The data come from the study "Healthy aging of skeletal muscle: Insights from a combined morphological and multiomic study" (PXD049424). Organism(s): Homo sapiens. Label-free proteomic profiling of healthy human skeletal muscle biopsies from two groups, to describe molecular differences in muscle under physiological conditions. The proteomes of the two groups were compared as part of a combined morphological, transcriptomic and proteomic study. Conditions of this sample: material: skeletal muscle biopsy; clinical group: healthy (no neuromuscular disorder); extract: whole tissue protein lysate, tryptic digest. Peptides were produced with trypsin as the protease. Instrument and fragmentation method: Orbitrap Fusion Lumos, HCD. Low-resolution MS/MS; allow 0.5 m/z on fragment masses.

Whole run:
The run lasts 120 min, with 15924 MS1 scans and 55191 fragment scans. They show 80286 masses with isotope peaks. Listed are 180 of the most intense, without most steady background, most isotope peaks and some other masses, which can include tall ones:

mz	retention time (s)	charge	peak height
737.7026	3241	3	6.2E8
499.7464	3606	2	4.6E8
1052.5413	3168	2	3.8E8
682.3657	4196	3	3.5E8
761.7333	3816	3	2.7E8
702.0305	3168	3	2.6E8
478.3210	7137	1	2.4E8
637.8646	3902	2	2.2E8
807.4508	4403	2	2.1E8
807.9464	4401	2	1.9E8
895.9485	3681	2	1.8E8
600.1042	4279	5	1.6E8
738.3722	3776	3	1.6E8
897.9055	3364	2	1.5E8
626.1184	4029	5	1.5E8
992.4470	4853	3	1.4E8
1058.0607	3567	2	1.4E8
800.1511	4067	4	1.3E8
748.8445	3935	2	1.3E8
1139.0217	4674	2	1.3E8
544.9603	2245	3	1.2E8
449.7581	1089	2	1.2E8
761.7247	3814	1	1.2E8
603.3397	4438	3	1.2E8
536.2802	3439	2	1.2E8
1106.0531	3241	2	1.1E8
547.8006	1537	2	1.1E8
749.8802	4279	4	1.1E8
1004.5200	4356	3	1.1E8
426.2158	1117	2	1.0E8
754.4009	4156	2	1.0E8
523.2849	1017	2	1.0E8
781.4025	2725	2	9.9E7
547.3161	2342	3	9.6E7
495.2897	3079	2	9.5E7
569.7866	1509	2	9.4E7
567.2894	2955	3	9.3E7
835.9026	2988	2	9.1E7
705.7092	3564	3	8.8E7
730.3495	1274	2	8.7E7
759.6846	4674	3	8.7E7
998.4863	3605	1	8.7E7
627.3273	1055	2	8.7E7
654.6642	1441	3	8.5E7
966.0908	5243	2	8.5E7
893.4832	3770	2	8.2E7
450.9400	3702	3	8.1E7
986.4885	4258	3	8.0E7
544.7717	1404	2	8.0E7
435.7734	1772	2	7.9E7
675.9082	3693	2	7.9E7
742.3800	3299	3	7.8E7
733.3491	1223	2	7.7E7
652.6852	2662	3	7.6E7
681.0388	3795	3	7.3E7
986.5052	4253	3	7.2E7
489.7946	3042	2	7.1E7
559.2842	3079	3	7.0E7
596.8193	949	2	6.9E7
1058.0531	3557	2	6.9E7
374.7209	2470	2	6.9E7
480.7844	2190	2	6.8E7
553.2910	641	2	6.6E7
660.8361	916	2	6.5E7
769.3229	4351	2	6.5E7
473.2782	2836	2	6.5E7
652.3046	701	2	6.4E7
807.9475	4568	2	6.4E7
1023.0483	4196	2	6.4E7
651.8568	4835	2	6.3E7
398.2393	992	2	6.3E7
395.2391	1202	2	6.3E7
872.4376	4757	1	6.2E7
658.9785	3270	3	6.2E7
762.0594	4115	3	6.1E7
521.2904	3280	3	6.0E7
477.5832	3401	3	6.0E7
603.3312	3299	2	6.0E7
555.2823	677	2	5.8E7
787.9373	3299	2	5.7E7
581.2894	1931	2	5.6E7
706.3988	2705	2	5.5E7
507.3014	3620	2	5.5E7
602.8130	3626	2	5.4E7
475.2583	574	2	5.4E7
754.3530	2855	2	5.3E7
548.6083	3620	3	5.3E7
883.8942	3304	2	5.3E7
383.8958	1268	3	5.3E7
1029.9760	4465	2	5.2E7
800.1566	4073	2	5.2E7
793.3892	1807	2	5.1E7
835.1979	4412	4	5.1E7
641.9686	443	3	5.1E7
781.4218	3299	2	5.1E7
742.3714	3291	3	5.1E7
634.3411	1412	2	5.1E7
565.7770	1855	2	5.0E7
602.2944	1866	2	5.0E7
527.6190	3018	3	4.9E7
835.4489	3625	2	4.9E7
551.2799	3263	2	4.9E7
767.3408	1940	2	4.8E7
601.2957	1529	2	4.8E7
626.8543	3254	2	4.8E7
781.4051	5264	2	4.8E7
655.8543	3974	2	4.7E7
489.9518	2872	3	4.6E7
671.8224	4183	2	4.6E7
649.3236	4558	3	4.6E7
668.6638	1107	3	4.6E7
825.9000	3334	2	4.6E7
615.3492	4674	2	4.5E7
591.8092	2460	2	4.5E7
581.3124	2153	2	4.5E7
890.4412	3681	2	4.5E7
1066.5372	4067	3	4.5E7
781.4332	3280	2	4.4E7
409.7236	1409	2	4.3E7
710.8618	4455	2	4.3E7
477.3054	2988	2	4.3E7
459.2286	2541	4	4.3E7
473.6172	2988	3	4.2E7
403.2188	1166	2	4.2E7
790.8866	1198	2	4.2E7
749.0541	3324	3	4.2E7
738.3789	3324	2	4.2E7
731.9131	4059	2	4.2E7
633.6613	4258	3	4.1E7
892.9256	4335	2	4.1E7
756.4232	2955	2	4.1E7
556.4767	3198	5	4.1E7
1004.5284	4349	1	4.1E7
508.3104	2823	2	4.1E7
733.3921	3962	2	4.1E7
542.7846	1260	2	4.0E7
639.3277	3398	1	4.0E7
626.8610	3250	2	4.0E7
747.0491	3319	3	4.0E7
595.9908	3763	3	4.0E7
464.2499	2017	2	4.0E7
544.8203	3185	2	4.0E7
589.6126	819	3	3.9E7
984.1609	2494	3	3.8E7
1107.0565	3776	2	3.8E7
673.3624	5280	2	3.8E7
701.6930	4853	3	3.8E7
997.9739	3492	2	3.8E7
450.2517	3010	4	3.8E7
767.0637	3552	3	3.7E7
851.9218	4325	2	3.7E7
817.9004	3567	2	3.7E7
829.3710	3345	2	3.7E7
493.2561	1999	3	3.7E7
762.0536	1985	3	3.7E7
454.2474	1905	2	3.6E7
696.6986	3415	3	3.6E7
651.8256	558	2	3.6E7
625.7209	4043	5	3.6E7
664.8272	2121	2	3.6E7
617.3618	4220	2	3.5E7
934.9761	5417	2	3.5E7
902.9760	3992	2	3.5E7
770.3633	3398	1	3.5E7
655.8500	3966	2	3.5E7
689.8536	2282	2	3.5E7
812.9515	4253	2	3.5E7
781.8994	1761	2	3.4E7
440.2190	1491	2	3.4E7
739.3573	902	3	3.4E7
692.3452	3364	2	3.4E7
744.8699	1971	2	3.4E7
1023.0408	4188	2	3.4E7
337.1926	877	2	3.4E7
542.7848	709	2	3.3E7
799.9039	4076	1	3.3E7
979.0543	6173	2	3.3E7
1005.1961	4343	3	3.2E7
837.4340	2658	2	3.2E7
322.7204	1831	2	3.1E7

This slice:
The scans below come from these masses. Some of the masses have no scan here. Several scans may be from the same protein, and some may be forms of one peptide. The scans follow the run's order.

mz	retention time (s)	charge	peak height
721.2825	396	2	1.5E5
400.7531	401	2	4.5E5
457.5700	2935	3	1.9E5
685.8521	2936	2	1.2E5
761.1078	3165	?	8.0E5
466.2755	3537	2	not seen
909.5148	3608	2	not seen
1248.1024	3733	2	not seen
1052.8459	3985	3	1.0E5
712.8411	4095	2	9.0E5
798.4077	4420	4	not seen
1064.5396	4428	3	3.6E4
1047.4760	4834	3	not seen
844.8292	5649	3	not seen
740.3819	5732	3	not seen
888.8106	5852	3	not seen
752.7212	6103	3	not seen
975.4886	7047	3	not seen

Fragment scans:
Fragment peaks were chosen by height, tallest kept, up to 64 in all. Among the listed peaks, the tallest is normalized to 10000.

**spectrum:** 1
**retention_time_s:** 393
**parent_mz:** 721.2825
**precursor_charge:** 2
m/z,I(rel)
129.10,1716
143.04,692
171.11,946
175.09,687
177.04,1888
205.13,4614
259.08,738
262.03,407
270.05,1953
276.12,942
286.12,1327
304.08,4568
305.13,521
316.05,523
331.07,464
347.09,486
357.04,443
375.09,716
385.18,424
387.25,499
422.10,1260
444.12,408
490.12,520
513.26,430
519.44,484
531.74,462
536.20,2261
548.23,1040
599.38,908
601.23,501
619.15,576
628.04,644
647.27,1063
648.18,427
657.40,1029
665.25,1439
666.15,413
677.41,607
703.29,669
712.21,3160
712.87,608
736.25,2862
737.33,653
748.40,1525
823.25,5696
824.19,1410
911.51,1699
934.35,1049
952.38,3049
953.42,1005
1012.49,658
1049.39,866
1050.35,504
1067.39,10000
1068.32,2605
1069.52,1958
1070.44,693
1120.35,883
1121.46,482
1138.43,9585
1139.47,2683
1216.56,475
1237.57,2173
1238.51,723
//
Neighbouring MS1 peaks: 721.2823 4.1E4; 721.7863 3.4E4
Proposed peptide: unidentified

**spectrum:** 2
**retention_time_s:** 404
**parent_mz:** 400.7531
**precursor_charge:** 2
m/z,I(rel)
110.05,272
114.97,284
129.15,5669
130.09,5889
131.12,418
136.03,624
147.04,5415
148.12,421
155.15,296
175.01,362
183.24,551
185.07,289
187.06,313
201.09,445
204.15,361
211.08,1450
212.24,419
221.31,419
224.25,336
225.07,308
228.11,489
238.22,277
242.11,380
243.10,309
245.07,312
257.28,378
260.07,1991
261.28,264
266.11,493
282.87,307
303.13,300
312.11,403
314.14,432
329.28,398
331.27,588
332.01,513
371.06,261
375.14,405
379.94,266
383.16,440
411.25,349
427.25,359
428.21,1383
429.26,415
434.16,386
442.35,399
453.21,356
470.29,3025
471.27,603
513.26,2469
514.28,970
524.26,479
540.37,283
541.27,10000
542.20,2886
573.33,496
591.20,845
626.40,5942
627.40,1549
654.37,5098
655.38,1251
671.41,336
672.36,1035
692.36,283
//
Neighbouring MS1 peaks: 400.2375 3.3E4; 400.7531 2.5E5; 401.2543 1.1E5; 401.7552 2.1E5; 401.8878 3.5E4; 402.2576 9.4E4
Proposed peptide: QKGNLIK (confidence 80%); alternatively ARLEALK (confidence 5%)
The fragments do not clearly separate these candidates.
Peak identities (first sequence):
129.15: y(1)-H2O
147.04: y(1)
242.11: y(2)-H2O
260.07: y(2)
314.14: b(3)
428.21: b(4)
429.26: b(4) isotope
470.29: y(4)-NH3
471.27: y(4)-NH3 isotope
513.26: a(5)
524.26: b(5)-NH3
541.27: b(5)
542.20: b(5) isotope
654.37: b(6)
672.36: y(6)

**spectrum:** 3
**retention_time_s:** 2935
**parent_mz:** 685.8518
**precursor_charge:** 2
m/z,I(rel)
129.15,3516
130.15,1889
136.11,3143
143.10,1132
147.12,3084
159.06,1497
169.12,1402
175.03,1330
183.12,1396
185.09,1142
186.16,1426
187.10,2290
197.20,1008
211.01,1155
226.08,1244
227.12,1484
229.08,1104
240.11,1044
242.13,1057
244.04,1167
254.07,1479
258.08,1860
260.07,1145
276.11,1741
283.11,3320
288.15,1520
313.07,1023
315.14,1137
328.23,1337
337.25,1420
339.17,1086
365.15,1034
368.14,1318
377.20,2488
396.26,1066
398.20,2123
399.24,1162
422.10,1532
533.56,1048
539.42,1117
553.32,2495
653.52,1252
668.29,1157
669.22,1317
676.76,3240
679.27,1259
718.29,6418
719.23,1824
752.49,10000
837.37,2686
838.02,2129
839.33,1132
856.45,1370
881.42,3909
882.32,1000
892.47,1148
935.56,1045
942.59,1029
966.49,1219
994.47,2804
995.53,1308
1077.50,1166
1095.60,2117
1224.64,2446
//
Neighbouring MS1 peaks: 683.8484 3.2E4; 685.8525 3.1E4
Proposed peptide: RGELFDYLTEK (confidence 99%)
Peak identities:
129.15: a(1)
136.11: immonium Y
147.12: y(1)
186.16: a(2)
197.20: b(2)-NH3
276.11: y(2)
315.14: a(3)
377.20: y(3)
676.76: p-H2O++
718.29: b(6)
719.23: b(6) isotope
881.42: b(7)
882.32: b(7) isotope
966.49: a(8)
994.47: b(8)
995.53: b(8) isotope
1077.50: b(9)-H2O
1095.60: b(9)
1224.64: b(10)

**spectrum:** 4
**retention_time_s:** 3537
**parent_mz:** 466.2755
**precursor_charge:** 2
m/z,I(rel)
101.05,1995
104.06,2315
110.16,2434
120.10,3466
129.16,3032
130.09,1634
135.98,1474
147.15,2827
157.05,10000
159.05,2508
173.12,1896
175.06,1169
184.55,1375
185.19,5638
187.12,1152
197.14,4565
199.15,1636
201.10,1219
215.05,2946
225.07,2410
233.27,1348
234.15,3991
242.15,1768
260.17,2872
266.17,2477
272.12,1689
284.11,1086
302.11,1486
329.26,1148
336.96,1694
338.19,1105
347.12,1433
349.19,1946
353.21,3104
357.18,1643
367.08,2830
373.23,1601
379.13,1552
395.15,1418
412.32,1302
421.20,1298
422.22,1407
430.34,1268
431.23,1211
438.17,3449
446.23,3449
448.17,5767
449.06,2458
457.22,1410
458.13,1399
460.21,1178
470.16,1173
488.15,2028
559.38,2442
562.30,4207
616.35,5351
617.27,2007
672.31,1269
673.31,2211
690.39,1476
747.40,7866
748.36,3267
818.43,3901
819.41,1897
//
Proposed peptide: LAMGIWIK (confidence 99%)
Peak identities:
104.06: immonium M
129.16: y(1)-H2O
147.15: y(1)
157.05: a(2)
159.05: immonium W
185.19: b(2)
242.15: y(2)-H2O
260.17: y(2)
373.23: b(4)
446.23: y(3)
457.22: p-H2O++
559.38: y(4)
616.35: y(5)
617.27: y(5) isotope
672.31: b(6)
747.40: y(6)
748.36: y(6) isotope
818.43: y(7)
819.41: y(7) isotope

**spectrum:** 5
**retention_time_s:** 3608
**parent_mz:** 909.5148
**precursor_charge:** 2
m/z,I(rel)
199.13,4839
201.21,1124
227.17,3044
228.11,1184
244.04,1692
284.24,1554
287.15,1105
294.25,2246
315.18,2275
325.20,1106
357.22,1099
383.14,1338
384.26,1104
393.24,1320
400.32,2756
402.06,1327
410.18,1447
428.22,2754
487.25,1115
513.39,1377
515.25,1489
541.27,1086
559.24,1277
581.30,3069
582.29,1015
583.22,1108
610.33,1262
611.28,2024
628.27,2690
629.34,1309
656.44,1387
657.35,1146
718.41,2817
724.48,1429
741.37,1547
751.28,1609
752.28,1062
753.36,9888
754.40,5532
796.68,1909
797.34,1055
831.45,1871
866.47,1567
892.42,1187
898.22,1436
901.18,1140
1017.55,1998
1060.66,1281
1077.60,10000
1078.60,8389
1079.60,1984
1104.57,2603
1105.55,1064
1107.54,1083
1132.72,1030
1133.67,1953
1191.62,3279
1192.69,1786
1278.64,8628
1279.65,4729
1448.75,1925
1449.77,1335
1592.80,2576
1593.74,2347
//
Proposed peptide: ILSAENIPNLPPGGGLAGK (confidence 90%)
Peak identities:
199.13: a(2)
227.17: b(2)
357.22: a(4)
428.22: y(5)-NH3
541.27: y(7)-H2O
559.24: y(7)
610.33: b(6)-H2O
611.28: b(6)-NH3
628.27: b(6)
629.34: b(6) isotope
656.44: y(8)
724.48: b(7)-NH3
741.37: b(7)
753.36: y(9)
754.40: y(9) isotope
796.68: y(17)++
866.47: y(10)
1077.60: y(12)
1078.60: y(12) isotope

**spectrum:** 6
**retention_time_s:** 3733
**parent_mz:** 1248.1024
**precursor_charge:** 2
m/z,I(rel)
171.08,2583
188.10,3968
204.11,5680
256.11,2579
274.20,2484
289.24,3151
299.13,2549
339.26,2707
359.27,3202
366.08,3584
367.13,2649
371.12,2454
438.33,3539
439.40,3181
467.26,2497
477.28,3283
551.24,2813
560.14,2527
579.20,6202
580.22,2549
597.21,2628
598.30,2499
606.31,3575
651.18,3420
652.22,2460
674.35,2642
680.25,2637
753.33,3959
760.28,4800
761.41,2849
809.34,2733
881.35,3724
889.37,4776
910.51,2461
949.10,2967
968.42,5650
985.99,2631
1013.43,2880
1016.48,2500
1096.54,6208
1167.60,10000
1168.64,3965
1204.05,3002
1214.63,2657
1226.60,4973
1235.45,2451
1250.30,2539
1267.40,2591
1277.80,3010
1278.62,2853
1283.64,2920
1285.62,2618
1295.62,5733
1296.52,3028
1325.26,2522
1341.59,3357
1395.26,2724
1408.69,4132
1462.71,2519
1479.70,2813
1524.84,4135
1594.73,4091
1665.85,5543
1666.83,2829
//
Proposed peptide: LSELDDR[Deamidated]ADALQAGASQFETSAAK (confidence 95%)
Peak identities:
289.24: y(3)
477.28: y(5)
606.31: y(6)
753.33: y(7)
881.35: y(8)
968.42: y(9)
1016.48: b(9)
1096.54: y(11)
1167.60: y(12)
1168.64: y(12) isotope
1295.62: y(13)
1296.52: y(13) isotope
1408.69: y(14)
1462.71: y(15)-NH3
1479.70: y(15)
1594.73: y(16)
1665.85: y(17)
1666.83: y(17) isotope

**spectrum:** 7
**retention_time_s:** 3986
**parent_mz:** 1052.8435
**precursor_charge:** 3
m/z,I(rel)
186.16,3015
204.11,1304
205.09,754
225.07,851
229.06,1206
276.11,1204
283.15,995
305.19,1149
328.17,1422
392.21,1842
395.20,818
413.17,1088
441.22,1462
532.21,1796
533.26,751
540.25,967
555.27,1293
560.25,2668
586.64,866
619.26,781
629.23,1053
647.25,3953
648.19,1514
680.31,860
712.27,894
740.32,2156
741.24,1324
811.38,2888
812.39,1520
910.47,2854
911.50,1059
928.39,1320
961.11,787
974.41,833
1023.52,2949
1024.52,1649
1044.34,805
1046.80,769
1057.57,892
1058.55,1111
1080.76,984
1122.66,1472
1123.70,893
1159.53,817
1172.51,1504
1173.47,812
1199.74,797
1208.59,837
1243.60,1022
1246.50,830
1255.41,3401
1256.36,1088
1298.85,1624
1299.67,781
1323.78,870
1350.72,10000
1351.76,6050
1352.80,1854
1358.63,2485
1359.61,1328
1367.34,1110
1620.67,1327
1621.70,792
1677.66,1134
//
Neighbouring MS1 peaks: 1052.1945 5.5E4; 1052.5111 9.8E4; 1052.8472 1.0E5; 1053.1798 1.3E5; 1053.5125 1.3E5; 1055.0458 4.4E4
Proposed peptide: FGAFHSPALEDADFDGKPMVLVAGQYSTGK via the M+1 peak (confidence 90%)
Peak identities:
186.16: y(2)-H2O
204.11: y(2)
205.09: b(2)
276.11: b(3)
305.19: y(3)
392.21: y(4)
395.20: a(4)
532.21: a(5)
555.27: y(5)
560.25: b(5)
619.26: a(6)
629.23: b(6)-H2O
647.25: b(6)
648.19: b(6) isotope
740.32: y(7)
741.24: y(7) isotope
811.38: y(8)
812.39: y(8) isotope
910.47: y(9)
911.50: y(9) isotope
928.39: b(9)
961.11: y(27)+++
1023.52: y(10)
1024.52: y(10) isotope
1046.80: p-H2O+++
1057.57: b(10)
1122.66: y(11)
1172.51: b(11)
1173.47: b(11) isotope
1199.74: b(23)-H2O++
1208.59: b(23)++
1243.60: b(12)
1255.41: y(24)++
1298.85: y(25)++
1350.72: y(13)
1351.76: y(13) isotope
1358.63: b(13)
1359.61: b(13) isotope
1367.34: y(26)++
1620.67: b(15)
1621.70: b(15) isotope
1677.66: b(16)

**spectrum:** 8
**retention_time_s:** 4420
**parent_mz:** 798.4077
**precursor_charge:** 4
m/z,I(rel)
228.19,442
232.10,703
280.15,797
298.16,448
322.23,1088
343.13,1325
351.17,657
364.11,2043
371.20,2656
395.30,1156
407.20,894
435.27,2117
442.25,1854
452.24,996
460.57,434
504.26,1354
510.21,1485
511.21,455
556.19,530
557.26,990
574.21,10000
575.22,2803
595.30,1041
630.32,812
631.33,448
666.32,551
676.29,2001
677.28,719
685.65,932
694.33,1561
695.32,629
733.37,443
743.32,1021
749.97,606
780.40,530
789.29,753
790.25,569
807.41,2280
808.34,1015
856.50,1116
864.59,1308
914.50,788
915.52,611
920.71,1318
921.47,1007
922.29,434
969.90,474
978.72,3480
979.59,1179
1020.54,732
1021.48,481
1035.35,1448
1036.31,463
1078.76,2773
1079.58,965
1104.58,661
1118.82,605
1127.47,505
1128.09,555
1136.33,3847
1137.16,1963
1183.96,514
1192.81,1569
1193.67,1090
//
Proposed peptide: HAVSDPSILDSLDLNEDEREVLINNINR (confidence 99%)
Peak identities:
280.15: a(3)
395.30: b(4)
510.21: b(5)
511.21: b(5) isotope
630.32: y(5)
666.32: a(7)
676.29: b(7)-H2O or b(13)++
685.65: y(11)++
694.33: b(7)
695.32: b(7) isotope
743.32: y(6) or y(12)++
780.40: b(15)-H2O++
807.41: b(8)
808.34: b(8) isotope
856.50: y(7)
864.59: y(14)++
978.72: y(16)++
1078.76: y(18)++
1104.58: b(11)-H2O
1118.82: b(20)++
1136.33: y(19)++
1192.81: y(20)++

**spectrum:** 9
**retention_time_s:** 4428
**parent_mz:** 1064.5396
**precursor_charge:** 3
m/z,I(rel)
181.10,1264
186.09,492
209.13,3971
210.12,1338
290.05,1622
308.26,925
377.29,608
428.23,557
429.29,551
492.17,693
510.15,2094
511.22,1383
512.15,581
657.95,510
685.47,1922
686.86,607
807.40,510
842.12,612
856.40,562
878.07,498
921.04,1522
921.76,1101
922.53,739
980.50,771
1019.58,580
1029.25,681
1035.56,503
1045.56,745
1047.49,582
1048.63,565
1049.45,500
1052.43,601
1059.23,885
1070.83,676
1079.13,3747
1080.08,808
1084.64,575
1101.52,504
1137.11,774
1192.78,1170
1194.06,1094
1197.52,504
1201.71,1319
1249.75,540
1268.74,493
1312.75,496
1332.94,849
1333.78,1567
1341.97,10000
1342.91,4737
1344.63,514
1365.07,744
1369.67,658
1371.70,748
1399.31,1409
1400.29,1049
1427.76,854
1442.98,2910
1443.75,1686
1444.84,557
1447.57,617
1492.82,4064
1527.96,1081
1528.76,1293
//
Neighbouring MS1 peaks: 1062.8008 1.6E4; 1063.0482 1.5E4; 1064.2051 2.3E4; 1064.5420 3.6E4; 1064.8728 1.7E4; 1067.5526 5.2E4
Proposed peptide: HAVSDPSILDSLDLN[Deamidated]EDEREVLINNINR (confidence 45%)
Peak identities:
181.10: a(2)
209.13: b(2)
290.05: b(3)-H2O
308.26: b(3)
377.29: b(4)-H2O
492.17: b(5)-H2O
510.15: b(5)
685.47: y(11)++
807.40: b(8)
921.76: y(15)++
1045.56: b(19)-H2O++
1079.13: y(18)++
1084.64: y(9)
1249.75: y(21)++
1332.94: y(23)-H2O++
1341.97: y(23)++
1369.67: y(11)
1399.31: y(24)++
1442.98: y(25)++
1527.96: y(27)++

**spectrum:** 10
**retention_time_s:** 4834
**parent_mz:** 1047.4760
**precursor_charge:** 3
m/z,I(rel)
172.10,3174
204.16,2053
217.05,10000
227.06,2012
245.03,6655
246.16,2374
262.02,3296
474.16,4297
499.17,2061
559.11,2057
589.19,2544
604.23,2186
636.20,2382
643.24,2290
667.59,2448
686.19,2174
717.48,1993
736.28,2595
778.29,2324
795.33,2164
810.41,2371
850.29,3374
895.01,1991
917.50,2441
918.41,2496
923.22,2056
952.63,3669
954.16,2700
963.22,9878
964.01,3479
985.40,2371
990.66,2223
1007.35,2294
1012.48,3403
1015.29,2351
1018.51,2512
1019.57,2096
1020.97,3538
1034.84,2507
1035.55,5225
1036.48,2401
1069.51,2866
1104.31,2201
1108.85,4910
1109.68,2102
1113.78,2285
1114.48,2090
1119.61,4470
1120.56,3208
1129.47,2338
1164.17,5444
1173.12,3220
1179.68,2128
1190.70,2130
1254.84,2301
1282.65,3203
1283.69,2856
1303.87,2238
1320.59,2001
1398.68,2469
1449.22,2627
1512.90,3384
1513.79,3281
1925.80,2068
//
Proposed peptide: MIMSGNYQFGSPEWDDYSDTVKDLVSR (confidence 99%)
Peak identities:
217.05: a(2)
227.06: b(2)-H2O
245.03: b(2)
262.02: y(2)
474.16: y(4)
589.19: y(5)
717.48: y(6)
850.29: y(14)++
917.50: y(8)
963.22: y(16)++
1034.84: y(18)++
1108.85: y(19)++
1119.61: y(10)
1120.56: y(10) isotope
1129.47: b(10)
1282.65: y(11)
1283.69: y(11) isotope
1512.90: y(13)
1513.79: y(13) isotope

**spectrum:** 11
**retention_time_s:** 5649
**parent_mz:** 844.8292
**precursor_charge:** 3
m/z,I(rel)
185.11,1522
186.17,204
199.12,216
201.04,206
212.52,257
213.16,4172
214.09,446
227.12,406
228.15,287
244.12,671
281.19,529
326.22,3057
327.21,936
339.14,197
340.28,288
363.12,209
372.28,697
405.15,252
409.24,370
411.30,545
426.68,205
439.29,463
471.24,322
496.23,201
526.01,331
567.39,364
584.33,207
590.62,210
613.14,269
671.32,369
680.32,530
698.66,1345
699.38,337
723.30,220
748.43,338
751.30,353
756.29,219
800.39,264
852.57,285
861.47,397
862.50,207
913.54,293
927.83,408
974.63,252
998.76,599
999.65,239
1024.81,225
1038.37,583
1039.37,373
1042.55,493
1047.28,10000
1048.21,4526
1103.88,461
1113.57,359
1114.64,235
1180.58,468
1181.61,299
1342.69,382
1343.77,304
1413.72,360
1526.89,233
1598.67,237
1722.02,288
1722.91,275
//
Proposed peptide: VLLLPPDVSALATQAEIESIVKPK via the M+1 peak (confidence 90%)
Peak identities:
185.11: a(2)
213.16: b(2)
227.12: y(2)-NH3
244.12: y(2)
326.22: b(3)
372.28: y(3)
411.30: a(4)
439.29: b(4)
471.24: y(4)
567.39: y(5)-NH3
584.33: y(5)
671.32: y(6)
698.66: y(20)+++ or y(13)-H2O++
748.43: b(7)
800.39: y(7)
913.54: y(8)
974.63: b(19)++
998.76: y(19)++
1042.55: y(9)
1047.28: y(20)++
1113.57: y(10)
1114.64: y(10) isotope
1342.69: y(12)
1343.77: y(12) isotope
1413.72: y(13)
1526.89: y(14)

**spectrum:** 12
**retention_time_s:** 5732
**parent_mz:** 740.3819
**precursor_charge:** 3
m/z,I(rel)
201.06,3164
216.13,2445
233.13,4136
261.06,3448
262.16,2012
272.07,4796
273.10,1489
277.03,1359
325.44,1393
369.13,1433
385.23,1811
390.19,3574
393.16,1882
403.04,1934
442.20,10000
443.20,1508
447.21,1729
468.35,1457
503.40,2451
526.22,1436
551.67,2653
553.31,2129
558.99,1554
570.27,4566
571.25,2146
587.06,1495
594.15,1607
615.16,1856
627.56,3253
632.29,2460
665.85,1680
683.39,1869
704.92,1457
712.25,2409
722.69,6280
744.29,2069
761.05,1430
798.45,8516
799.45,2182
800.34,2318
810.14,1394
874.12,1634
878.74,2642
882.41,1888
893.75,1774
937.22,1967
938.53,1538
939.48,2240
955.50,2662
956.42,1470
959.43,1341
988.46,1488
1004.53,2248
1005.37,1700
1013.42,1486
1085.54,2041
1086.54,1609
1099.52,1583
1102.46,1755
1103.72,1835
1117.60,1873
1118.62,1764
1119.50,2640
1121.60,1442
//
Proposed peptide: LFELEEQDLFR[Deamidated]DIQGLPR (confidence 99%)
Peak identities:
233.13: a(2)
261.06: b(2)
272.07: y(2)
385.23: y(3)
390.19: b(3)
442.20: y(4)
443.20: y(4) isotope
553.31: y(5)-NH3
570.27: y(5)
571.25: y(5) isotope
632.29: b(5)
665.85: y(11)++
683.39: y(6)
798.45: y(7)
799.45: y(7) isotope
955.50: y(8)
956.42: y(8) isotope
1004.53: b(8)
1005.37: b(8) isotope
1085.54: y(9)-NH3
1086.54: y(9)-NH3 isotope
1099.52: b(9)-H2O
1117.60: b(9)

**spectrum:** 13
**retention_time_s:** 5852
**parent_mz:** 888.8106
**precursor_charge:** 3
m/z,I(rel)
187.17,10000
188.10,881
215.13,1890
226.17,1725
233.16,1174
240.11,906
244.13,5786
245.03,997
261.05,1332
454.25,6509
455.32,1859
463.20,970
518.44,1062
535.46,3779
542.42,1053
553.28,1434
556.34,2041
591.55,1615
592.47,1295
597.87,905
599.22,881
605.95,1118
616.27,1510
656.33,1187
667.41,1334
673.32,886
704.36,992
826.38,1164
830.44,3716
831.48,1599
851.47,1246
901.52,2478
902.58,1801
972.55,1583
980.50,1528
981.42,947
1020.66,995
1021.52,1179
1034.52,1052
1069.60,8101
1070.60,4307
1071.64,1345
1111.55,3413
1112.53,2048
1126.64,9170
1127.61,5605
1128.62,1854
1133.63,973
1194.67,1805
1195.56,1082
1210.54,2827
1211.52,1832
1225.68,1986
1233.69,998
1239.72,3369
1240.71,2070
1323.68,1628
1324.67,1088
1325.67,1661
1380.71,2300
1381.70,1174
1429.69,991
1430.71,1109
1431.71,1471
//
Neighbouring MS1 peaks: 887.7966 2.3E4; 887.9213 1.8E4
Proposed peptide: TIPYSDKLFEMVLGPAAYNVPLPK via the M+1 peak (confidence 90%)
Peak identities:
187.17: a(2)
215.13: b(2)
226.17: y(2)-H2O
244.13: y(2)
454.25: y(4)
455.32: y(4) isotope
535.46: y(10)++ or y(5)-H2O
553.28: y(5)
597.87: b(10)++
667.41: y(6)
830.44: y(7)
831.48: y(7) isotope
901.52: y(8)
902.58: y(8) isotope
972.55: y(9)
1069.60: y(10)
1070.60: y(10) isotope
1126.64: y(11)
1127.61: y(11) isotope
1194.67: b(10)
1195.56: b(10) isotope
1210.54: b(22)++
1239.72: y(12)
1240.71: y(12) isotope
1325.67: b(11)

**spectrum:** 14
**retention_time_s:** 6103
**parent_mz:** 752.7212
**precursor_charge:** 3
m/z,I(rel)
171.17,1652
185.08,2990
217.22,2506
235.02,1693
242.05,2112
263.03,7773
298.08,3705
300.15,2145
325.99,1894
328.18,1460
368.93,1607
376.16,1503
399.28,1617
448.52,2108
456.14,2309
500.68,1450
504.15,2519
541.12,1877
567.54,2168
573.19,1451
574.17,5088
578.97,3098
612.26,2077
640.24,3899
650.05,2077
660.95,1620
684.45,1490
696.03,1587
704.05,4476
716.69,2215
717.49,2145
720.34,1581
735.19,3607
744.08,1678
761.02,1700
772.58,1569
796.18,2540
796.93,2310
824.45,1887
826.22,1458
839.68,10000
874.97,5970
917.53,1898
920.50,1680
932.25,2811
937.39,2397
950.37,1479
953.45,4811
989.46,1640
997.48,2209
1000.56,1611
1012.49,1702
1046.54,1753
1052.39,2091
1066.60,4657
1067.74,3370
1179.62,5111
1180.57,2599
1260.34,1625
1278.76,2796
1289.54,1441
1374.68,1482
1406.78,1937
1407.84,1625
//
Proposed peptide: FDMNASAIQVLIEHIGNLDR (confidence 99%)
Peak identities:
235.02: a(2)
263.03: b(2)
376.16: b(3)-H2O
574.17: y(5)
578.97: b(5)
640.24: y(11)++
704.05: y(12)++
716.69: b(13)++
796.18: y(14)++
824.45: y(7)
839.68: y(15)++
874.97: y(16)++
932.25: y(17)++
950.37: a(9)
953.45: y(8)
997.48: y(18)++
1066.60: y(9)
1067.74: y(9) isotope
1179.62: y(10)
1180.57: y(10) isotope
1278.76: y(11)
1406.78: y(12)
1407.84: y(12) isotope

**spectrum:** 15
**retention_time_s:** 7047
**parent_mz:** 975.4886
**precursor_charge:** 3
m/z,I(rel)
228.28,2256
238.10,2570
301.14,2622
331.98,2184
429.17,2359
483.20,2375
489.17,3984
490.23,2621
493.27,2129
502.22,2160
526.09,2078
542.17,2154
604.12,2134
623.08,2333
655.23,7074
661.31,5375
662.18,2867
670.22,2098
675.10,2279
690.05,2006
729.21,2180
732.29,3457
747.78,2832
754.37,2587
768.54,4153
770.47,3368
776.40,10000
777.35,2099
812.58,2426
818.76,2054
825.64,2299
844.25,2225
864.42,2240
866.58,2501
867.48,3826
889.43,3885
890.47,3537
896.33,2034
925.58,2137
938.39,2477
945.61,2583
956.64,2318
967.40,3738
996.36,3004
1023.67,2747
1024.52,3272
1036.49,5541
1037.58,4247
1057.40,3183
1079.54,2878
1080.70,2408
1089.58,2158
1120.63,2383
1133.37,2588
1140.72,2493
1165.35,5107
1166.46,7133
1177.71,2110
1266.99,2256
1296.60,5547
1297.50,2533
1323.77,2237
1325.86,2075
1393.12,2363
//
Proposed peptide: LPMSIIIVGVGGADFSAMEFLDGDGGSLR (confidence 99%)
Peak identities:
429.17: b(4)
489.17: y(5)
542.17: b(5)
604.12: y(6)
655.23: b(6)
661.31: y(7)
662.18: y(7) isotope
768.54: b(7)
770.47: b(16)-H2O++
776.40: y(8)
777.35: y(8) isotope
867.48: b(8)
889.43: y(9)
1023.67: b(10)
1036.49: y(10)
1037.58: y(10) isotope
1165.35: y(11)
1296.60: y(12)
1297.50: y(12) isotope
1323.77: b(14)

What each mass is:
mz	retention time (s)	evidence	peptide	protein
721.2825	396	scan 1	unassigned	-
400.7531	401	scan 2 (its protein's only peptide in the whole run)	QKGNLIK (uncertain)	ZNF776, if the peptide is right (rests on one peptide)
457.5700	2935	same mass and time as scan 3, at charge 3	RGELFDYLTEK	PHKG1
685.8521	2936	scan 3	RGELFDYLTEK	PHKG1
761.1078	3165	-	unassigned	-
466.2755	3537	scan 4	LAMGIWIK	ABCB6
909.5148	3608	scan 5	ILSAENIPNLPPGGGLAGK	PPM1B
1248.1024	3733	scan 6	LSELDDR[Deamidated]ADALQAGASQFETSAAK	VAMP2 (or a close relative)
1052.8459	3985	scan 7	FGAFHSPALEDADFDGKPMVLVAGQYSTGK via the M+1 peak	EHD2
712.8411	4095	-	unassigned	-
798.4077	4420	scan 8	HAVSDPSILDSLDLNEDEREVLINNINR	EIF2S1
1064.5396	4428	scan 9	HAVSDPSILDSLDLN[Deamidated]EDEREVLINNINR (only a guess)	EIF2S1, if the peptide is right
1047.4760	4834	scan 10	MIMSGNYQFGSPEWDDYSDTVKDLVSR	PHKG1
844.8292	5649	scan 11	VLLLPPDVSALATQAEIESIVKPK via the M+1 peak	RTN4
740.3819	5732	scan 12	LFELEEQDLFR[Deamidated]DIQGLPR	EHD2
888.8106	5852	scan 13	TIPYSDKLFEMVLGPAAYNVPLPK via the M+1 peak	IMMT
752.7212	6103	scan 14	FDMNASAIQVLIEHIGNLDR	CLTCL1
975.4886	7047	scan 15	LPMSIIIVGVGGADFSAMEFLDGDGGSLR	CPNE3

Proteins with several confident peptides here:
- Scans 3 and 10: 2 peptides of Phosphorylase b kinase gamma catalytic chain, skeletal muscle/heart isoform (PHKG1, Q16816). These scans cover residues 109-119 and 241-267 of its 387 residues.
- Scans 7 and 12: 2 peptides of EH domain-containing protein 2 (EHD2, Q9NZN4). These scans cover residues 42-71 and 270-287 of its 543 residues.